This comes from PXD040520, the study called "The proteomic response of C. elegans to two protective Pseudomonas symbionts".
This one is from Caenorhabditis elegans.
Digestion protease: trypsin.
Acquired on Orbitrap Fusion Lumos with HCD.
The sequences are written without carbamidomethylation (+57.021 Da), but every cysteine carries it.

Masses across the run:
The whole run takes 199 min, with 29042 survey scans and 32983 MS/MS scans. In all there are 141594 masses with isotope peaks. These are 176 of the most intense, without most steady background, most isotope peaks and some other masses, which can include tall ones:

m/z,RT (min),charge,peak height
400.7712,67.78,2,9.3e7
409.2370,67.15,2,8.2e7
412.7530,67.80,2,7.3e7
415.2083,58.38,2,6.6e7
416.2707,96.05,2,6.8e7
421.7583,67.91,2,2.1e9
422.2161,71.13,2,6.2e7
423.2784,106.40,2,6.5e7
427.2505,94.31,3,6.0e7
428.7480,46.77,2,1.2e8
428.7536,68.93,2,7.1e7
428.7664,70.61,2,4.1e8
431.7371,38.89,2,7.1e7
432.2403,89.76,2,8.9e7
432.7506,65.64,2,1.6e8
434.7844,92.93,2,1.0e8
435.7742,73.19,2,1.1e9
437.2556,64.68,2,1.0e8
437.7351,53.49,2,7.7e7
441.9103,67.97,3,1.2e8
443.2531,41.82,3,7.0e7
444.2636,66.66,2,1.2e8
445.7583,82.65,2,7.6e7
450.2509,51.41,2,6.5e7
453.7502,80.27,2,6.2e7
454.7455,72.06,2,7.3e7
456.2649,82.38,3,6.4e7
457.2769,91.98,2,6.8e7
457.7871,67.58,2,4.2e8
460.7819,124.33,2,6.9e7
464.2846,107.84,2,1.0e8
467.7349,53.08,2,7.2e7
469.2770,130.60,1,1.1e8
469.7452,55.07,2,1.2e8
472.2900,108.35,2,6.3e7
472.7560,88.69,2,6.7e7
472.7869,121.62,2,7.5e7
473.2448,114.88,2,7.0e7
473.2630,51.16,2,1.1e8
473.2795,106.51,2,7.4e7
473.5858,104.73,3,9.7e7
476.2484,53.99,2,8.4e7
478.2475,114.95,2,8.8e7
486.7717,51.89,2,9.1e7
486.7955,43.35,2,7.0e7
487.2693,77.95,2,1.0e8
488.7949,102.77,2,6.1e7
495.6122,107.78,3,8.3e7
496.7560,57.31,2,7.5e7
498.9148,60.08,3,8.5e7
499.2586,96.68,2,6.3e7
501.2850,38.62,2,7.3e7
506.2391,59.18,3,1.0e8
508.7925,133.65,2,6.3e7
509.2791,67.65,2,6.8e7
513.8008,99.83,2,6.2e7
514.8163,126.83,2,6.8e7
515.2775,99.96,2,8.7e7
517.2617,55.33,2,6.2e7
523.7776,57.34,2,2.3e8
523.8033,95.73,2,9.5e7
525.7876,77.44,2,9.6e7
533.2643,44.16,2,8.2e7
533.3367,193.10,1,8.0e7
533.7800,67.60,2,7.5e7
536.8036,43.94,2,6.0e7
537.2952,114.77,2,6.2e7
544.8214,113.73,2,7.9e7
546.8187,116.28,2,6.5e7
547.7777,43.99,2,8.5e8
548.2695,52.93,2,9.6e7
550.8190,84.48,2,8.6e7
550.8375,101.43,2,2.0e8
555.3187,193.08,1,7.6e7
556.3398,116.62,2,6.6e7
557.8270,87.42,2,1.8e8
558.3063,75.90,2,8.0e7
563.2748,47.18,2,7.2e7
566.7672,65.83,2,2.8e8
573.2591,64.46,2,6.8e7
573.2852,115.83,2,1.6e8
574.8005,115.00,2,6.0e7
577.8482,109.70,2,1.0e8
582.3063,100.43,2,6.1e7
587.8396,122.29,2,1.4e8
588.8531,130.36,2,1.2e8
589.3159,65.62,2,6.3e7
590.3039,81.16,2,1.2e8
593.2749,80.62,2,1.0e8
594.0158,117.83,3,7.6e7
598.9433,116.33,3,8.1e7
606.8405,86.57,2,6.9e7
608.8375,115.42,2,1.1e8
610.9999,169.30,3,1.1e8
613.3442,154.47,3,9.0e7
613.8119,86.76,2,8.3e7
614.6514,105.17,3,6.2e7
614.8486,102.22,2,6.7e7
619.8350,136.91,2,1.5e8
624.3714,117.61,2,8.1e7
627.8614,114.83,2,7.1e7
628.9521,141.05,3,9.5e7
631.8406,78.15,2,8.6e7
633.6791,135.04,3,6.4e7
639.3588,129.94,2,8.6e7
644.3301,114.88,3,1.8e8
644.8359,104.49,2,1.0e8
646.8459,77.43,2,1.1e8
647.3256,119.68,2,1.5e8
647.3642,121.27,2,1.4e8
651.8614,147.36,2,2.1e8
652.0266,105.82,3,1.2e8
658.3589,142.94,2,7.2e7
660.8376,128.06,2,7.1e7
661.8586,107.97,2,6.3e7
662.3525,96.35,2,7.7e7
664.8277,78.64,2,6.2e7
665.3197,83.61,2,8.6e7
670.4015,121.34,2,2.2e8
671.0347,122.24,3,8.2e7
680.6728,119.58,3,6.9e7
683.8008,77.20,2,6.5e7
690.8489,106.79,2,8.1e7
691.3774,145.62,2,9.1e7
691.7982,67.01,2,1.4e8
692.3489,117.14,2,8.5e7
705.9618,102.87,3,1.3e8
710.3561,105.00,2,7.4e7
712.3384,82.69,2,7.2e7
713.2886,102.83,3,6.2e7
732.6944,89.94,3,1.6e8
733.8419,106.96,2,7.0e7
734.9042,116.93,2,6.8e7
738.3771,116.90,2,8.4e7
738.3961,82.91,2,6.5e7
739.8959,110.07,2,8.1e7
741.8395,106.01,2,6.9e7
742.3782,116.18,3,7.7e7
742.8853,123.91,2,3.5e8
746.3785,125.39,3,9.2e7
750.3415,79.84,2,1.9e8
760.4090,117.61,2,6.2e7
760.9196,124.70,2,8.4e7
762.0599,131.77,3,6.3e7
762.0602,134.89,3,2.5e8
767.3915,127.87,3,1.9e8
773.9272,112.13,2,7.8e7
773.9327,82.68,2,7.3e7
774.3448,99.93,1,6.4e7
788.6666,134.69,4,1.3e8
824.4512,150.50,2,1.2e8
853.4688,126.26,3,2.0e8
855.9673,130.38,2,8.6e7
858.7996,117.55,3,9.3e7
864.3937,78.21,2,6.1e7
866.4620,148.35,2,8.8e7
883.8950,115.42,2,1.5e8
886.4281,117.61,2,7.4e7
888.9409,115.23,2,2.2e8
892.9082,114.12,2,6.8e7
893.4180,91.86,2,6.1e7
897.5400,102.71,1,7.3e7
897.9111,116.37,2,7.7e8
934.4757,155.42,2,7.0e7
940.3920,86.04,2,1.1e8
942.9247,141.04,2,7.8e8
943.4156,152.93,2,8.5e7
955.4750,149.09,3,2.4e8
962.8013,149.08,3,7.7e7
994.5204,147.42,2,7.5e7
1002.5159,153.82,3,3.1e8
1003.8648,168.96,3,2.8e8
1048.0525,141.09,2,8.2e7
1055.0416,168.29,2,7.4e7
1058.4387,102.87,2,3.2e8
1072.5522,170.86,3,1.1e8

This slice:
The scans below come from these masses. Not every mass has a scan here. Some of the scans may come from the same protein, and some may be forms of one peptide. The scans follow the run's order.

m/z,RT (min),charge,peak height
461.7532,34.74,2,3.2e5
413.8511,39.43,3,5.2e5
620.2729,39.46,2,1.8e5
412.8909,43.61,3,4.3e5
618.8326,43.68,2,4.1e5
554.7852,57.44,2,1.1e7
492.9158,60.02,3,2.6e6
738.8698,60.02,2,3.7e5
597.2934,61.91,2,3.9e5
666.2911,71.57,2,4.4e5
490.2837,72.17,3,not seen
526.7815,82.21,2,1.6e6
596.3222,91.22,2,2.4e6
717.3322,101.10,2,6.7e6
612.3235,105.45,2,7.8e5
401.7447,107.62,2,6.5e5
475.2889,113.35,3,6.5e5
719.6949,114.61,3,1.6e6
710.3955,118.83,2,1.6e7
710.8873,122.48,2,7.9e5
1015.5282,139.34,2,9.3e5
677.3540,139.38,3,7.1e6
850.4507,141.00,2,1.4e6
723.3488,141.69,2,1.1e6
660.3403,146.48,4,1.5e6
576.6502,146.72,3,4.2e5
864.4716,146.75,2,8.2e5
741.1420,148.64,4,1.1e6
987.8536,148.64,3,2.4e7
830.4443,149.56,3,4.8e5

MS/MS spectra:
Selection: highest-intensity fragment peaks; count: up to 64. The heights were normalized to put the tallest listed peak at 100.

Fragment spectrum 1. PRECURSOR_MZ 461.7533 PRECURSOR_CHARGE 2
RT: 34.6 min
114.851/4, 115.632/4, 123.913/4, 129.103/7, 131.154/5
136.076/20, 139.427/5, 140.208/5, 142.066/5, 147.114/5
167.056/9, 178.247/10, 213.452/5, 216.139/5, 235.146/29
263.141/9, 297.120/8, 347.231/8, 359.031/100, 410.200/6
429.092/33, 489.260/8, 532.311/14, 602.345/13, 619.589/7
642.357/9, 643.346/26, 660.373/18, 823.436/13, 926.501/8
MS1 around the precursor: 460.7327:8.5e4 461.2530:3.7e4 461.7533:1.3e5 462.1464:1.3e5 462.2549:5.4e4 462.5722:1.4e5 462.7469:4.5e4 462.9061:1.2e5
Proposed peptides: {"VYQGQLSK": "99%"}
Explained peaks:
y1-18	129.103
immonium Y	136.076
y1	147.114
y2-18	216.139
a2	235.146
b2	263.141
y3	347.231
y5	532.311
y6-18	642.357
y6-17	643.346
y6	660.373
y7	823.436

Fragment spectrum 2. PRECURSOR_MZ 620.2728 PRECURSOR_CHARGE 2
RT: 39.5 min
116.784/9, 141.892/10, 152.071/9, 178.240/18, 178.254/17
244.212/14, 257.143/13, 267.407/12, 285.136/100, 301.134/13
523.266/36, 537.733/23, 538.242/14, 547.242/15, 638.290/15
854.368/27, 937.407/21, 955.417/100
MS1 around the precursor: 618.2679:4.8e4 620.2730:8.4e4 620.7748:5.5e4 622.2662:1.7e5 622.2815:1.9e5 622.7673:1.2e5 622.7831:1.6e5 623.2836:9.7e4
Proposed peptides: {"FHTTDDGYAGR": "90%"}
Explained peaks:
a2	257.143
b2	285.136
y5	523.266
y10-18^2	537.733
y6	638.290
y8	854.368
y9-18	937.407
y9	955.417

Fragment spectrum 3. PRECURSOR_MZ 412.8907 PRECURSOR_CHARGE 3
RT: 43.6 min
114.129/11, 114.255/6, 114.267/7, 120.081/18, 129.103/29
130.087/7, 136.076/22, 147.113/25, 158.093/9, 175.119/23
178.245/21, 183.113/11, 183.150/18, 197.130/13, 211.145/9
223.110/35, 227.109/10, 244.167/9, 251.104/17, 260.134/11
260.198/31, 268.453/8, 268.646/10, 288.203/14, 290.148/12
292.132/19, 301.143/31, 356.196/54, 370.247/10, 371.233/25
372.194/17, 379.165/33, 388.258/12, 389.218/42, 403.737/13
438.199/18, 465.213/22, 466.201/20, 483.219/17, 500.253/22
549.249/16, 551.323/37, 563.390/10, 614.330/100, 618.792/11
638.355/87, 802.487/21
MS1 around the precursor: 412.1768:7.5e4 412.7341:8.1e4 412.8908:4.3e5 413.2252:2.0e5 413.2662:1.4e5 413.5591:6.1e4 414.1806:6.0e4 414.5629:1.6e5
Proposed peptides: {"KNEQVSYQLK": "99%"}
Explained peaks:
y1-18	129.103
y1-17	130.087
immonium Y	136.076
y1	147.113
y2	260.198
y3-18	370.247
y3-17	371.233
b3	372.194
int SYQ	379.165
y3	388.258
b4-17	483.219
b4	500.253
y4	551.323
y5	638.355

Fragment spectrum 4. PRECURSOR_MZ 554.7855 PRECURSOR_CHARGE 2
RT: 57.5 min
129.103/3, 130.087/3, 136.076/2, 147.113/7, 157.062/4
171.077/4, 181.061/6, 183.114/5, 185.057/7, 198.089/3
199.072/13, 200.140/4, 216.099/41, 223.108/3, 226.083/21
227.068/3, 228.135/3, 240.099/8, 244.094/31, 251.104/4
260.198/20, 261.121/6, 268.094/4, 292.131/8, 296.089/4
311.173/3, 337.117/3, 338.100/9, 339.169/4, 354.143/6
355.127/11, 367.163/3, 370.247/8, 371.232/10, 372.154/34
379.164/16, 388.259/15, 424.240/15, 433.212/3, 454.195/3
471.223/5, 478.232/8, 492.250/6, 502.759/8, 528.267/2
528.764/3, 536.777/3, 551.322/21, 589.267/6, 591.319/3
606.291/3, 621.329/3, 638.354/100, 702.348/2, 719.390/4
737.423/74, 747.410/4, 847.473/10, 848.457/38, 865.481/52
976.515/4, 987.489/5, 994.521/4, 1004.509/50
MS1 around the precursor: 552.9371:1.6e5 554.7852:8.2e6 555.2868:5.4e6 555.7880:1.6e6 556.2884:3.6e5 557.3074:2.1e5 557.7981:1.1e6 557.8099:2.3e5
Compared with scan 3, the neutral mass is about 128.09 Da lighter. The peaks in common include that scan's y1, y2, y3, y4 and y5. Moved by the same mass: scan 3's b3 to 244.094 (b2 here), b4 to 372.154 (b3 here).
Proposed peptides: {"NEQVSYQLK": "99%"}
Explained peaks:
y1-18	129.103
y1-17	130.087
immonium Y	136.076
y1	147.113
int QV-28	200.140
a2	216.099
int SY-28	223.108
b2-18	226.083
b2-17	227.068
int QV	228.135
b2	244.094
int SY	251.104
y2	260.198
int YQ	292.131
b3-18	354.143
b3-17	355.127
y3-18	370.247
y3-17	371.232
b3	372.154
int SYQ	379.164
y3	388.259
y7-18^2	424.240
b4-17	454.195
b4	471.223
int QVSY	478.232
int SYQL	492.250
y4	551.322
y5-17	621.329
y5	638.354
y6	737.423
y7-18	847.473
y7-17	848.457
y7	865.481
y8-18	976.515
y8	994.521

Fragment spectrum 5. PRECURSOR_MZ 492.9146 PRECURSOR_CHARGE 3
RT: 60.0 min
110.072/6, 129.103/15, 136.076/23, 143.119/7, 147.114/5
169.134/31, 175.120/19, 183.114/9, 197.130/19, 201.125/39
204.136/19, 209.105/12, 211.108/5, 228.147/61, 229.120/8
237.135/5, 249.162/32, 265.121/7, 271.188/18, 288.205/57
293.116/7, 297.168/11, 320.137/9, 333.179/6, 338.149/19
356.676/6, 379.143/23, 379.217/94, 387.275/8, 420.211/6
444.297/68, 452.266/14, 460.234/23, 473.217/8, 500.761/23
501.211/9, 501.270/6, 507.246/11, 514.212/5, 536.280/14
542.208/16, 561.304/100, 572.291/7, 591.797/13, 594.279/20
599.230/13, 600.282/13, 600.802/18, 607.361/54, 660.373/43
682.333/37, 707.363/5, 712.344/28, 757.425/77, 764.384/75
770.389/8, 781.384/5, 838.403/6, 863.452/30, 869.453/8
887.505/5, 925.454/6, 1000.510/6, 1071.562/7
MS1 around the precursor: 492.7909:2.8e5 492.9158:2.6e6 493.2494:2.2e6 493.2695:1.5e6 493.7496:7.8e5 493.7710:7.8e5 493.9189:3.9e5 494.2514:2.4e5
Proposed peptides: {"IYEAHVGISSSEGK": "99%"}
Explained peaks:
immonium H	110.072
y1-18	129.103
immonium Y	136.076
y1	147.114
y2	204.136
a2	249.162
int EAH-18	320.137
y3	333.179
int EAH	338.149
y4	420.211
y10^2	500.761
int YEAH	501.211
y5	507.246
y11^2	536.280
y12-18^2	591.797
y6	594.279
y12^2	600.802
y13^2	682.333
y7	707.363
y8	764.384
b7	770.389
y9	863.452
y10	1000.510

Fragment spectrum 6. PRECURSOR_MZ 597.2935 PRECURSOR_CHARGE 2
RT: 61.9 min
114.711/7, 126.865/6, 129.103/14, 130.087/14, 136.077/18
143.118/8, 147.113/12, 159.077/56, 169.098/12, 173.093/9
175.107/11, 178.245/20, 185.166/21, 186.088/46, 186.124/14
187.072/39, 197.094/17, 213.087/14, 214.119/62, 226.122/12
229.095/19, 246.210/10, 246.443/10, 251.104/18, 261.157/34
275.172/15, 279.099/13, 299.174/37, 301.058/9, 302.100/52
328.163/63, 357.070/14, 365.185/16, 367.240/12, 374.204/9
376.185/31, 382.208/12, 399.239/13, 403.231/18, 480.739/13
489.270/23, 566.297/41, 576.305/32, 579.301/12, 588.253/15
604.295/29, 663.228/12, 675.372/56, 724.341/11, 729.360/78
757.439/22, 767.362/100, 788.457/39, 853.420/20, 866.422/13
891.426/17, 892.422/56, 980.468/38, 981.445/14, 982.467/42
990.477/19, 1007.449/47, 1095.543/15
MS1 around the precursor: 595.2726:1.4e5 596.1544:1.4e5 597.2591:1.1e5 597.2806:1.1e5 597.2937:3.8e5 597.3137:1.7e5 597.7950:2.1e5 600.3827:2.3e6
Proposed peptides: {"VNNVYDIDNK": "99%"}
Explained peaks:
y1-18	129.103
y1-17	130.087
immonium Y	136.077
y1	147.113
a2	186.124
b2-17	197.094
b2	214.119
y2	261.157
b3	328.163
y3	376.185
y4	489.270
y5	604.295
y6	767.362
y7	866.422
y8	980.468
Probable co-eluting peptide: DADYYYQGAK (2+, m/z 597.26): b2 187.072, y3 275.172, b3 302.100, y4 403.231, y5 566.297, y6 729.360, y7 892.422, y8 1007.449

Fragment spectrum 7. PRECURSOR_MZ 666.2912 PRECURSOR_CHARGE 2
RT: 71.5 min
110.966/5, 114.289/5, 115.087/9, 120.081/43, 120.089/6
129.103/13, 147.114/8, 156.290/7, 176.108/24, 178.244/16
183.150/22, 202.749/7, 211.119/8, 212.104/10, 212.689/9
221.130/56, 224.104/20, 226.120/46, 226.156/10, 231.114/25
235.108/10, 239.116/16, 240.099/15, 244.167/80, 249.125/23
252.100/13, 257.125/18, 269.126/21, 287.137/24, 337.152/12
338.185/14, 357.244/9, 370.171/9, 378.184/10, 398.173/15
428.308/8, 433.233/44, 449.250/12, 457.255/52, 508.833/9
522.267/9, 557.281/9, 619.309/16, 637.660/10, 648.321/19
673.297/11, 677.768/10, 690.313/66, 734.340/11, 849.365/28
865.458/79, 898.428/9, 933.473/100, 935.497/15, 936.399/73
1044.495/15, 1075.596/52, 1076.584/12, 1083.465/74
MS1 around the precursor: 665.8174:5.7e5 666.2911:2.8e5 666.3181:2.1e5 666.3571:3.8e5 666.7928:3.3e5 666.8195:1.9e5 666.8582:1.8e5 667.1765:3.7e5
Proposed peptides: {"FTFSDDENSAAK": "99%"}
Explained peaks:
immonium F	120.081
y1-18	129.103
y1	147.114
a2	221.130
b2-18	231.114
b2	249.125
b3-18	378.184
y6	619.309
y7	734.340
y8	849.365
y9	936.399
y10	1083.465

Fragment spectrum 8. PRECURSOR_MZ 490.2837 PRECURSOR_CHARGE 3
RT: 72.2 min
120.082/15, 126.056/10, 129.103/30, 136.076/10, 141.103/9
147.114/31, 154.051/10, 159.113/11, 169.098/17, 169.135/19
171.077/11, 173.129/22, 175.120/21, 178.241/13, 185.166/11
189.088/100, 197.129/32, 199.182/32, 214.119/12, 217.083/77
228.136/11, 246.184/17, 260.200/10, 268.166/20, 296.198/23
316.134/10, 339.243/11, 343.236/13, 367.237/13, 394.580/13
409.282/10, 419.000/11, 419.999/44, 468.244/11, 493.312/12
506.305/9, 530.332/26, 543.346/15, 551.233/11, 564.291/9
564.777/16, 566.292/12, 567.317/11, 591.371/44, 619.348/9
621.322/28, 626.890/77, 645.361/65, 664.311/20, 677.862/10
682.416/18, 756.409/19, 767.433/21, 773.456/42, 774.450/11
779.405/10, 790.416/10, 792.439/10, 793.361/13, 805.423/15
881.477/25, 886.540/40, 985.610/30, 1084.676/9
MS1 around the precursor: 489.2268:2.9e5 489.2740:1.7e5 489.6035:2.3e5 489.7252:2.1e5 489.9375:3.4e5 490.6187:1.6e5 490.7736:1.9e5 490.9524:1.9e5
Proposed peptides: {"SEAPVVLKN(deam)GQVVK": "99%"}
Explained peaks:
y1-18	129.103
int AP-28	141.103
y1	147.114
int AP	169.098
int PV-28	169.135
y3^2	173.129
a2	189.088
int PV	197.129
b2	217.083
int QV	228.136
y2	246.184
int APV	268.166
int PVV	296.198
int APVV	367.237
y11^3	394.580
int PVVL	409.282
y9^2	493.312
y5	530.332
y11^2	591.371
y12^2	626.890
y6	645.361
y7	773.456
y8	886.540
y9	985.610
y10	1084.676

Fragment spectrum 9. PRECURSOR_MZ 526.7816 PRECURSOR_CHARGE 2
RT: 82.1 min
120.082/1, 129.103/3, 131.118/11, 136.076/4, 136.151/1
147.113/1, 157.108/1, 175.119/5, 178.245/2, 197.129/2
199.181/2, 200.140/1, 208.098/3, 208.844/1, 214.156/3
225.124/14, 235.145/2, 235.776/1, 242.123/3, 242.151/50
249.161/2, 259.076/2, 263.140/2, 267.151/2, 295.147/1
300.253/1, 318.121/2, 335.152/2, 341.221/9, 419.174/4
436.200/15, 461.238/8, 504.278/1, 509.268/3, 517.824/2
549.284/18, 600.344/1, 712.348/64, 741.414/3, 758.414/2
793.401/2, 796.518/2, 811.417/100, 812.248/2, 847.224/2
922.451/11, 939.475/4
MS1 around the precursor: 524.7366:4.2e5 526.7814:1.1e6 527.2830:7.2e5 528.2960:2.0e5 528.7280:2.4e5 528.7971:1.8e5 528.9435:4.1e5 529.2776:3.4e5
Proposed peptides: {"LQVYITCR": "99%"}
Explained peaks:
immonium Y	136.076
y1-18	157.108
y1	175.119
a2	214.156
b2-17	225.124
int VY-28	235.145
b2	242.151
int VY	263.140
y2-17	318.121
y2	335.152
b3	341.221
y3-17	419.174
y3	436.200
y7-18^2	461.238
y4	549.284
b5-17	600.344
y5	712.348
y6-18	793.401
y6	811.417
y7-17	922.451
y7	939.475

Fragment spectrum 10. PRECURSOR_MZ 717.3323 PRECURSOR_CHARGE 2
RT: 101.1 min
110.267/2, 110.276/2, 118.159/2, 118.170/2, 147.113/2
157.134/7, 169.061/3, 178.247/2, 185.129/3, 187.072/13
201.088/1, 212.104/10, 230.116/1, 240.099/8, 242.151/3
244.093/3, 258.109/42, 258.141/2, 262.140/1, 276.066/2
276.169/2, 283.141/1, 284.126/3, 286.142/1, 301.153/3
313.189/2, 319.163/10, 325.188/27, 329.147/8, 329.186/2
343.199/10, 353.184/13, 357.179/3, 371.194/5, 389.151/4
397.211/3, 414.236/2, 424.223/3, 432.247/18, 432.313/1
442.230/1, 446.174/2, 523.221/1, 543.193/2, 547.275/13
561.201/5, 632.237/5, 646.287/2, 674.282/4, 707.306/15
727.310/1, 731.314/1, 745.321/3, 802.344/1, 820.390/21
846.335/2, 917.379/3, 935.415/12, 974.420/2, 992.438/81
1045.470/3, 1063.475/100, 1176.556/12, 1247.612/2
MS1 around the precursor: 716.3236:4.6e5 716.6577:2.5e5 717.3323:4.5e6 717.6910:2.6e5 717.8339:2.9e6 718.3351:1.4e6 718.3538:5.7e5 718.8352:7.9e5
Proposed peptides: {"EGAIAGDLCDLGDK": "99%"}
Explained peaks:
y1	147.113
int AI-28	157.134
b2-18	169.061
int AI	185.129
b2	187.072
a3	230.116
b3-18	240.099
int GAI	242.151
int AGD	244.093
b3	258.109
y2	262.140
int CD	276.066
int GDL	286.142
y3-18	301.153
int GAIA	313.189
y3	319.163
a4	343.199
b4-18	353.184
int IAGD	357.179
b4	371.194
int DLC	389.151
y4-18	414.236
b5-18	424.223
y4	432.247
b5	442.230
int GDLC	446.174
y5	547.275
y6	707.306
y7	820.390
y8	935.415
y9-18	974.420
y9	992.438
y10-18	1045.470
y10	1063.475
y11	1176.556

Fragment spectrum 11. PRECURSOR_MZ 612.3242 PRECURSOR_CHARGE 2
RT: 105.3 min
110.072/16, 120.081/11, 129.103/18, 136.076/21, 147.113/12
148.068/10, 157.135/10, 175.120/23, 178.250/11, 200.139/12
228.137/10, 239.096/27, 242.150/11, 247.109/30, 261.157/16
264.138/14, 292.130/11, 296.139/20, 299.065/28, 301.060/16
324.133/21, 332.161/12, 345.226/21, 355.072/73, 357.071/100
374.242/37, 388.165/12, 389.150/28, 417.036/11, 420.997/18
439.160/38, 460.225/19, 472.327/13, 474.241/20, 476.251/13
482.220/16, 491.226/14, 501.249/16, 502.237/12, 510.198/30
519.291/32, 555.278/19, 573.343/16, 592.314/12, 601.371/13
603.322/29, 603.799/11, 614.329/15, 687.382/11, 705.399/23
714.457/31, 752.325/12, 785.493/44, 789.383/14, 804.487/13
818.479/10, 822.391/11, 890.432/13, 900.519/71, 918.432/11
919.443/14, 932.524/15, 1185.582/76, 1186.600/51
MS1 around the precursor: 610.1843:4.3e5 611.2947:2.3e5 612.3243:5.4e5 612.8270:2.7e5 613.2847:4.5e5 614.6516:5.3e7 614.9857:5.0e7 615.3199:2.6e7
Proposed peptides: {"(fo)-GTHDALEIAIR": "85%", "anything else": "15%"}
Explained peaks:
immonium H	110.072
y1	175.120
a3	296.139
b3	324.133
b4	439.160
y4	472.327
b5	510.198
y9^2	519.291
y5	601.371
prec-18^2	603.322
y6	714.457
b7	752.325
y7	785.493
y8	900.519
b9-18	918.432

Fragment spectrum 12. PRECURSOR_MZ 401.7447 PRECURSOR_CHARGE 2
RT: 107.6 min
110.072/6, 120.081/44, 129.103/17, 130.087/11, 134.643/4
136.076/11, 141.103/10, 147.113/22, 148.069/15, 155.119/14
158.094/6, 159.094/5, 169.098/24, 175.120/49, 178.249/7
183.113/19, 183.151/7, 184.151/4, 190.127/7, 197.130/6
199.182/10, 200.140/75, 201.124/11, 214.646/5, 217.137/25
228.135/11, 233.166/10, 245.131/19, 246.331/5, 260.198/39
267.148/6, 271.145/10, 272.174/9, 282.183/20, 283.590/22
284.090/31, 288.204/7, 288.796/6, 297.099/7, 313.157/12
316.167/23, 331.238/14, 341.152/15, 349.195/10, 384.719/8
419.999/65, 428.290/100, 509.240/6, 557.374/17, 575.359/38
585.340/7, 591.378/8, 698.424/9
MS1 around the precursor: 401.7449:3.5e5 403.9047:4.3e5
Proposed peptides: {"NLFPALK": "98%"}
Explained peaks:
immonium F	120.081
y1-18	129.103
y1-17	130.087
y1	147.113
a2	200.140
y4^2	214.646
b2	228.135
y2	260.198
int PAL	282.183
int FPA	316.167
y3	331.238
y4	428.290
y5	575.359

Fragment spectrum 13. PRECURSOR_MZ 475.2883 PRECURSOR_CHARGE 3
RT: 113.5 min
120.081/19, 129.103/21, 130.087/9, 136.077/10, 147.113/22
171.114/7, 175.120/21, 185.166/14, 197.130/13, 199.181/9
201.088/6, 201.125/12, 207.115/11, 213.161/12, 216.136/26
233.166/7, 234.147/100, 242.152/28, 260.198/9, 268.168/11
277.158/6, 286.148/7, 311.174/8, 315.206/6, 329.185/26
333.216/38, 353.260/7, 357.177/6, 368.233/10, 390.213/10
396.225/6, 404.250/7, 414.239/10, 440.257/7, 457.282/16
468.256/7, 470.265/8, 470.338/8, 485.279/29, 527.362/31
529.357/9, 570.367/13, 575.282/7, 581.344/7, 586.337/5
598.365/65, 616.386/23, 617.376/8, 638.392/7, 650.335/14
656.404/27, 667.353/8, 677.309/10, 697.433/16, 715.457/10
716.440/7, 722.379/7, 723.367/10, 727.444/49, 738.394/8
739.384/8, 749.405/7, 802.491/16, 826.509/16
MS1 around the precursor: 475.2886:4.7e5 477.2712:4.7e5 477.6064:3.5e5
Proposed peptides: {"KGLDAIVAEGPLIK": "99%"}
Explained peaks:
y1-18	129.103
y1-17	130.087
y1	147.113
y2	260.198
int GPL	268.168
b4-18	396.225
b4	414.239
b9-18^2	440.257
a5	457.282
b5-17	468.256
y4	470.338
b5	485.279
y5	527.362
a6	570.367
b6-17	581.344
b6	598.365
y6-18	638.392
y6	656.404
b7	697.433
y7	727.444
y8	826.509

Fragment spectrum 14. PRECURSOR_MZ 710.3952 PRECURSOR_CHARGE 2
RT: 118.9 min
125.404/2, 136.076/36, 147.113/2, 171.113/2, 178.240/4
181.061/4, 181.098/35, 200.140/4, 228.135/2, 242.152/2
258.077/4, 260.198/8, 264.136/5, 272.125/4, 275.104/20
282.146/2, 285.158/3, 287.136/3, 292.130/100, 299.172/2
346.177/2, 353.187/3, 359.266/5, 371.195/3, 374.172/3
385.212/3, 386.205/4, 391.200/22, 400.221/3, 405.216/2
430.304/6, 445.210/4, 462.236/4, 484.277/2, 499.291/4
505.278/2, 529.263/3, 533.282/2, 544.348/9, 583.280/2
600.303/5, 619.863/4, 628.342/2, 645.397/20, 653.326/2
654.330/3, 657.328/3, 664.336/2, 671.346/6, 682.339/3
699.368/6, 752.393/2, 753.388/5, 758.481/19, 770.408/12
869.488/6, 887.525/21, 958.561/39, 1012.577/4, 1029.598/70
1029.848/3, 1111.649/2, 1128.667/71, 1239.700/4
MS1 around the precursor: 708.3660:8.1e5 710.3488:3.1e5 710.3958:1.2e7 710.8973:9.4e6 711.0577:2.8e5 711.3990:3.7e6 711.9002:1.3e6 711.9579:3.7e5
Proposed peptides: {"YQVAAEITNAVLK": "99%"}
Explained peaks:
immonium Y	136.076
y1	147.113
int VA	171.113
int QV-28	200.140
int QV	228.135
int VAA	242.152
y2	260.198
a2	264.136
int AAE	272.125
b2-17	275.104
int NAV	285.158
int TNA	287.136
b2	292.130
int QVA	299.172
y3	359.266
int VAAE	371.195
b3-17	374.172
int AAEI	385.212
int TNAV	386.205
b3	391.200
int ITNA	400.221
y4	430.304
b4-17	445.210
b4	462.236
y5	544.348
y12-18^2	619.863
y6	645.397
y7	758.481
y8	887.525
y9	958.561
y10-17	1012.577
y10	1029.598
y11-17	1111.649
y11	1128.667
y12-17	1239.700

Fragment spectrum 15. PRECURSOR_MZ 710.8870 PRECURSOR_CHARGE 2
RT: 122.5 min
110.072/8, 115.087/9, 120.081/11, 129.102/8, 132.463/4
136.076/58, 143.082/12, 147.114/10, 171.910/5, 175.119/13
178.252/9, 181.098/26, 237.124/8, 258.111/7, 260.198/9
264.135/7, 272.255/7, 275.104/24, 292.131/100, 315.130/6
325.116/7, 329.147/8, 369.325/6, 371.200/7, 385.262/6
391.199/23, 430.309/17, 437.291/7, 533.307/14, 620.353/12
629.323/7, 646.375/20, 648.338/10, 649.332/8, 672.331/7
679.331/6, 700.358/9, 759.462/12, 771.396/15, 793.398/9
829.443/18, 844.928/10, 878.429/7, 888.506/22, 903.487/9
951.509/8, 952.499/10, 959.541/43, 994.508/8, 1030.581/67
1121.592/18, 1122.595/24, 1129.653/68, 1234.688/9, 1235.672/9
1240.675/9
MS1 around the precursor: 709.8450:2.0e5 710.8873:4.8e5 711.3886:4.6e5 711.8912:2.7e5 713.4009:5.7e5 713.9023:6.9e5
Compared with scan 14, the neutral mass is about 0.98 Da heavier. The peaks in common include that scan's b2, b3, y1, y2 and y4. Moved by the same mass: that scan's y6 to 646.375, y7 to 759.462, y8 to 888.506, y9 to 959.541, y10 to 1030.581.
Proposed peptides: {"YQVAAEITN(deam)AVLK": "98%"}
Explained peaks:
int AA-28	115.087
y1-18	129.102
immonium Y	136.076
int AA	143.082
y1	147.114
y2	260.198
a2	264.135
b2-17	275.104
b2	292.131
b3	391.199
y4	430.309
y12-18^2	620.353
y6	646.375
y7	759.462
y8	888.506
y9	959.541
y10	1030.581
y11	1129.653
y12-17	1240.675

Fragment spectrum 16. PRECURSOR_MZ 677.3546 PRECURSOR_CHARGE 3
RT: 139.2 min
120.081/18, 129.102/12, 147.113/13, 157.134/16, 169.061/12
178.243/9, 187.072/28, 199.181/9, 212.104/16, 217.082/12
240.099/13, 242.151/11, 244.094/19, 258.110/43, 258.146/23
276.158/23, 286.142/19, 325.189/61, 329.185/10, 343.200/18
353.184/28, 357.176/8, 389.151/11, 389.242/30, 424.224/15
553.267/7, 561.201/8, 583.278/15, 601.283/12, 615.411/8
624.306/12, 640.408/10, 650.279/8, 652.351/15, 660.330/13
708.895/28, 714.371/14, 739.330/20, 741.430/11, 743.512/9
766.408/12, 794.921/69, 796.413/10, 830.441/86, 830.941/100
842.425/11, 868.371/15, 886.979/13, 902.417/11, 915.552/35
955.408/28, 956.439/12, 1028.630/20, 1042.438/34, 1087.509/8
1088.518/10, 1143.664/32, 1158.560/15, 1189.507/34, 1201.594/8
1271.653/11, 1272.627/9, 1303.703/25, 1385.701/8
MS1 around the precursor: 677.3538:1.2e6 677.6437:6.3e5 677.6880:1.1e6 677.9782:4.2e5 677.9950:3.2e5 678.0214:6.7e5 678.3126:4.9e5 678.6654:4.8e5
Compared with scan 10, the neutral mass is about 596.39 Da heavier. Shared peaks include that scan's b2, b3 and y1. Shifted by that mass: scan 10's y3 to 915.552 (y8 here), y4 to 1028.630 (y9 here), y5 to 1143.664 (y10 here), y6 to 1303.703 (y11 here).
Proposed peptides: {"EGAIAGDLCDLGDKLILEK": "99%"}
Explained peaks:
y1-18	129.102
y1	147.113
b2-18	169.061
b2	187.072
b3-18	240.099
int GAI	242.151
int AGD	244.094
b3	258.110
y2-18	258.146
y2	276.158
int GDL	286.142
b4-18	353.184
int IAGD	357.176
int DLC	389.151
y3	389.242
b5-18	424.224
y5	615.411
y11^2	652.351
y12^2	708.895
y6	743.512
y13^2	766.408
y14^2	794.921
y15^2	830.441
y15^2 13C	830.941
y16^2	886.979
y8	915.552
y9	1028.630
y10	1143.664
y11	1303.703

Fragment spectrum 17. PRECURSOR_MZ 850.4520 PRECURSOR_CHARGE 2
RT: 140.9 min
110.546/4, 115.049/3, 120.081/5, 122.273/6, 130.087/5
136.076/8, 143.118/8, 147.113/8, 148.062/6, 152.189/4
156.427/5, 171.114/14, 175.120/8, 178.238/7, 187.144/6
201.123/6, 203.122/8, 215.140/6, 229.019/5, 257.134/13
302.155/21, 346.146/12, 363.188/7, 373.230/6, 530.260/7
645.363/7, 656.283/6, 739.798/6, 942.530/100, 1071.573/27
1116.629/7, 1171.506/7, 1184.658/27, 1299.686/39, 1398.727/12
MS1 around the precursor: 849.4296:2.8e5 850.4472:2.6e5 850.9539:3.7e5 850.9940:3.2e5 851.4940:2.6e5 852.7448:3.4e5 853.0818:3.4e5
Proposed peptides: {"AVMVDLEPTVIDEIR": "99%"}
Explained peaks:
a2	143.118
b2	171.114
y1	175.120
int TV	201.123
b3	302.155
int MVD	346.146
y5	645.363
y8	942.530
y9	1071.573
y10	1184.658
y11	1299.686

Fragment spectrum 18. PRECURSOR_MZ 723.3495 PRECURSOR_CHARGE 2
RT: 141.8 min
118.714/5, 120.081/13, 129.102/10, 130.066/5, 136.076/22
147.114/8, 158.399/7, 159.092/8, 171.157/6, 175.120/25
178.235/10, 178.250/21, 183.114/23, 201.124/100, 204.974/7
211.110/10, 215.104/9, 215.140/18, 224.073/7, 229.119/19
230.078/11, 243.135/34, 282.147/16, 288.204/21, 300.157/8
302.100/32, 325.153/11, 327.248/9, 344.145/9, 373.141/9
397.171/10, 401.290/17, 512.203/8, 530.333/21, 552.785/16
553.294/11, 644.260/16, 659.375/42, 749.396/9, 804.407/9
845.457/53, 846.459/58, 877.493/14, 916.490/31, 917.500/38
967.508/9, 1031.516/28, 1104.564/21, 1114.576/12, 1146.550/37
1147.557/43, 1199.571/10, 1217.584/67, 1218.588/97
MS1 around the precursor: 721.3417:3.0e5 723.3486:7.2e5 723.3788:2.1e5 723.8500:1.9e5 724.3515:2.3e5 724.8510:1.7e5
Proposed peptides: {"EVADDAWEELLR": "99%"}
Explained peaks:
immonium W	159.092
y1	175.120
a2	201.124
b2-18	211.110
int EL-28	215.140
b2	229.119
int EL	243.135
b3-18	282.147
y2	288.204
b3	300.157
int ADD	302.100
b4-18	397.171
y3	401.290
b5-18	512.203
y4	530.333
y5	659.375
y6	845.457
y7	916.490
y8	1031.516
y9	1146.550
y9 13C	1147.557
y10-18	1199.571
y10	1217.584
y10 13C	1218.588

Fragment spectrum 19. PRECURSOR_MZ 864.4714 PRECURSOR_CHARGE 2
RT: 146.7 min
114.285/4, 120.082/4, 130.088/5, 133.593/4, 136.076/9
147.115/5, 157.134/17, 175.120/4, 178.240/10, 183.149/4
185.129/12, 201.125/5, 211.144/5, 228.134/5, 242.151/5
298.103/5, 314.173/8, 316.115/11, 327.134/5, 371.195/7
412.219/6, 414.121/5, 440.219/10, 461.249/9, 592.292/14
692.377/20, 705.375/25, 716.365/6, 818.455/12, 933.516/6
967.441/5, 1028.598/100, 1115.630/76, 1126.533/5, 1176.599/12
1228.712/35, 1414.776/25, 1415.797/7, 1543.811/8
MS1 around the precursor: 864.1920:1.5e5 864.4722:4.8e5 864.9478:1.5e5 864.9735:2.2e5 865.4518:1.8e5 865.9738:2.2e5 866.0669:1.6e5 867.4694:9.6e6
Proposed peptides: {"AIEGELSPLIIMATNR": "99%"}
Explained peaks:
a2	157.134
y1	175.120
int PL-28	183.149
b2	185.129
int LS	201.125
int PL	211.144
int EGE-18	298.103
b3	314.173
int EGE	316.115
b4	371.195
y4	461.249
y5	592.292
y6	705.375
y7	818.455
y9	1028.598
y10	1115.630
y11	1228.712
y13	1414.776
y14	1543.811

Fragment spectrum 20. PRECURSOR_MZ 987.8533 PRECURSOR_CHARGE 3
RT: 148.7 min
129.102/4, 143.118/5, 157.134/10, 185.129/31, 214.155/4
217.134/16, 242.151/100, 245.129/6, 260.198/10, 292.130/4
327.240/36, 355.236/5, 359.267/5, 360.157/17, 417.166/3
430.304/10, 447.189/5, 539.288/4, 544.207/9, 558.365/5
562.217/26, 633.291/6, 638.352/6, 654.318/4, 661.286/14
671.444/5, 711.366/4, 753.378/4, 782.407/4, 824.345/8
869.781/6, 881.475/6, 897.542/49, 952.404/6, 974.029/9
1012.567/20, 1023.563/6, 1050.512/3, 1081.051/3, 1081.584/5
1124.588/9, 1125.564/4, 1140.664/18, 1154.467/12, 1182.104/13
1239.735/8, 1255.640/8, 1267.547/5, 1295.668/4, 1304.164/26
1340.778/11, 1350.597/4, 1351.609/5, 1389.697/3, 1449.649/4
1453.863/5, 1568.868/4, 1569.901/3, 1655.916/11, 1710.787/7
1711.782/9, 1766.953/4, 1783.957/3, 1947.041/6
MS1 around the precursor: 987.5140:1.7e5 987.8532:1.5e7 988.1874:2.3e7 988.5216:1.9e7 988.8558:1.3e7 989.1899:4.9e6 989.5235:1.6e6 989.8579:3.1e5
Proposed peptides: {"IAGLPFDSDVYQSDLTVKDPELQAVLK": "99%"}
Explained peaks:
y1-18	129.102
a2	157.134
b2	185.129
a3	214.155
int PF-28	217.134
b3	242.151
int PF	245.129
y2	260.198
int YQ	292.130
a4	327.240
b4	355.236
y3	359.267
int PFD	360.157
y4	430.304
int PFDS	447.189
y5	558.365
int PFDSD	562.217
int PELQAV	638.352
int PFDSDV	661.286
y6	671.444
y8	897.542
y17^2	974.029
y9	1012.567
y18^2	1023.563
y20^2	1124.588
y10	1140.664
y21^2	1182.104
y11	1239.735
y22^2	1255.640
y23-17^2	1295.668
y23^2	1304.164
y12	1340.778
y13	1453.863
y15	1655.916
y16-17	1766.953
y17	1947.041

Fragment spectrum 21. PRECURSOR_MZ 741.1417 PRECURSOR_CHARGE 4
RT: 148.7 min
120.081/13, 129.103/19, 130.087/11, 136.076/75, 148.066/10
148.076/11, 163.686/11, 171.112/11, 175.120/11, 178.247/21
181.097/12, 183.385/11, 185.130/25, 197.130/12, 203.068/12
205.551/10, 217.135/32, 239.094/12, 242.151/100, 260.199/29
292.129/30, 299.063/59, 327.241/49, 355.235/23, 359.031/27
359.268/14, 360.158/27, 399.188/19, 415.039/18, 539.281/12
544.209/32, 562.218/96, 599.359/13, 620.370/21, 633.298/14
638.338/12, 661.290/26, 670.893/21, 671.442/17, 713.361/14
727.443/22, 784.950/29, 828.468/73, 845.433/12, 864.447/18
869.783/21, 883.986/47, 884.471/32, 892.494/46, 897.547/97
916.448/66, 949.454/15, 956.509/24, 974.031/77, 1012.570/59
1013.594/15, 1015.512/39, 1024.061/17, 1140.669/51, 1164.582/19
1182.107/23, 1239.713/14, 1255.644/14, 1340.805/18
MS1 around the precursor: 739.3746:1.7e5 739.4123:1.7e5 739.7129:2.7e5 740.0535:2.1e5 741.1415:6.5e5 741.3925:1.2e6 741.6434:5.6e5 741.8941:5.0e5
Same neutral mass as scan 20, at another charge and at about the same time. Shared peaks include scan 20's y3, y6, y8, y9, y10, y17^2, y21^2 and y22^2.
Proposed peptides: {"IAGLPFDSDVYQSDLTVKDPELQAVLK": "99%"}
Explained peaks:
immonium F	120.081
y1-18	129.103
y1-17	130.087
immonium Y	136.076
int GL	171.112
b2	185.130
int DS	203.068
b3	242.151
y2	260.199
int YQ	292.129
a4	327.241
b4	355.235
y3	359.268
int PFD	360.158
int PFDSD	562.218
b6	599.359
y11^2	620.370
int PFDSDV	661.290
y12^2	670.893
y6	671.442
y13^2	727.443
y14^2	784.950
y15^2	828.468
y23^3	869.783
y16-17^2	883.986
y16^2	892.494
y8	897.547
b9	916.448
y17^2	974.031
y9	1012.570
b10	1015.512
y10	1140.669
y21^2	1182.107
y22^2	1255.644

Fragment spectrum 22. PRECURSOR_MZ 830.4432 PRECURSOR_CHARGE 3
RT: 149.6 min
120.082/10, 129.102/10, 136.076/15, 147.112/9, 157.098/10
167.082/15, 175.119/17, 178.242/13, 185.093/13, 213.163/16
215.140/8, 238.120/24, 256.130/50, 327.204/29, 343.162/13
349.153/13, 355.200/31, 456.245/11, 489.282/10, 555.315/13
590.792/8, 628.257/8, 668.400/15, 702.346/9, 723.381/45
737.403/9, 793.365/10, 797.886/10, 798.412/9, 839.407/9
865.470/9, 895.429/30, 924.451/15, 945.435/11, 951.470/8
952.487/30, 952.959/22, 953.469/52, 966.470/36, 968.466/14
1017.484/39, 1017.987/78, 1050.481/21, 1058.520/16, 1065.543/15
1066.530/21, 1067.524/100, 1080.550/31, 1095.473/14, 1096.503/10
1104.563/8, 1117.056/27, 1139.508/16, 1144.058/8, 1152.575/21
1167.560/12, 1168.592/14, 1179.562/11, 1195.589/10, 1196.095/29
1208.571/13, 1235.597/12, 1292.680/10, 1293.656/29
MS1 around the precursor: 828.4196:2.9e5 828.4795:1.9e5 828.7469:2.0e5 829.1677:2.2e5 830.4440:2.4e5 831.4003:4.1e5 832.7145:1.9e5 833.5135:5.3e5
Proposed peptides: {"VLDGAVLVLCGVGGVQSQTFTVNR": "90%"}
Explained peaks:
immonium F	120.082
y1	175.119
b2	213.163
b5	456.245
y4	489.282
b6	555.315
b7	668.400
y6	737.403
y7	865.470
y8	952.487
y9	1080.550
y12	1293.656

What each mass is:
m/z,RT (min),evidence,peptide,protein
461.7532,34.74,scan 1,VYQGQLSK,gfm-1
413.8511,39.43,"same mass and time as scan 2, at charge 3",FHTTDDGYAGR,"1,4-alpha-glucan branching enzyme (Q22137)"
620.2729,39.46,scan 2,FHTTDDGYAGR,"1,4-alpha-glucan branching enzyme (Q22137)"
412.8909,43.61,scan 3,KNEQVSYQLK,Peptidase M24 domain-containing protein (Q9N5B3)
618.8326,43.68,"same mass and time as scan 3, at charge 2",KNEQVSYQLK,Peptidase M24 domain-containing protein (Q9N5B3)
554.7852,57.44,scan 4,NEQVSYQLK,Peptidase M24 domain-containing protein (Q9N5B3)
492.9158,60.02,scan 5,IYEAHVGISSSEGK,"1,4-alpha-glucan branching enzyme (Q22137)"
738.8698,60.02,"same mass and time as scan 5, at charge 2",IYEAHVGISSSEGK,"1,4-alpha-glucan branching enzyme (Q22137)"
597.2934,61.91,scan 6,VNNVYDIDNK,Nuclear export mediator factor NEMF (Q9BKR5)
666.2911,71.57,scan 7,FTFSDDENSAAK,Nuclear export mediator factor NEMF (Q9BKR5)
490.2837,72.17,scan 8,SEAPVVLKN(deam)GQVVK,Peptidase M24 domain-containing protein (Q9N5B3)
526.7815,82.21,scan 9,LQVYITCR,"1,4-alpha-glucan branching enzyme (Q22137)"
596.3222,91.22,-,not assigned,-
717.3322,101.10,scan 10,EGAIAGDLCDLGDK,Peptidase M24 domain-containing protein (Q9N5B3)
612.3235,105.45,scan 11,(fo)-GTHDALEIAIR,Peptidase M24 domain-containing protein (Q9N5B3)
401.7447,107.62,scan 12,NLFPALK,gfm-1
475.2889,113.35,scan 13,KGLDAIVAEGPLIK,gfm-1
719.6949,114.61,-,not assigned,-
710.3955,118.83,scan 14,YQVAAEITNAVLK,Peptidase M24 domain-containing protein (Q9N5B3)
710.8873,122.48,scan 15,YQVAAEITN(deam)AVLK,Peptidase M24 domain-containing protein (Q9N5B3)
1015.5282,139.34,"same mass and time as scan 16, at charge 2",EGAIAGDLCDLGDKLILEK,Peptidase M24 domain-containing protein (Q9N5B3)
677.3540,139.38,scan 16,EGAIAGDLCDLGDKLILEK,Peptidase M24 domain-containing protein (Q9N5B3)
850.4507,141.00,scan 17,AVMVDLEPTVIDEIR,mec-12
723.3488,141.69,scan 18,EVADDAWEELLR,col-106
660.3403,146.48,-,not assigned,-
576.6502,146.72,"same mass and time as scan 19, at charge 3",AIEGELSPLIIMATNR,ruvb-2
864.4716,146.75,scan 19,AIEGELSPLIIMATNR,ruvb-2
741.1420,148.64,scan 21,IAGLPFDSDVYQSDLTVKDPELQAVLK,Peptidase M24 domain-containing protein (Q9N5B3)
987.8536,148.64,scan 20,IAGLPFDSDVYQSDLTVKDPELQAVLK,Peptidase M24 domain-containing protein (Q9N5B3)
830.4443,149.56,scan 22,VLDGAVLVLCGVGGVQSQTFTVNR,gfm-1

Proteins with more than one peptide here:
- Scans 1, 12, 13 and 22: 4 peptides of Elongation factor G, mitochondrial (gfm-1, Q9XV52). These scans cover residues 135-158, 370-377 and 578-598 of its 750 residues.
- Scans 2, 5 and 9: 3 peptides of 1,4-alpha-glucan branching enzyme (CELE_T04A8.7, Q22137). These scans cover residues 180-193, 650-660 and 664-671 of its 681 residues.
- Scans 3, 4, 8, 10, 11, 14, 15, 16, 20 and 21: 8 peptides of Peptidase M24 domain-containing protein (CELE_W08E12.7, Q9N5B3). These scans cover residues 32-44, 52-70, 105-118, 156-166, 260-269 and 344-370 of its 391 residues.
- Scans 6 and 7: 2 peptides of Nuclear export mediator factor NEMF (CELE_Y82E9BR.18, Q9BKR5). These scans cover residues 25-34 and 152-163 of its 921 residues.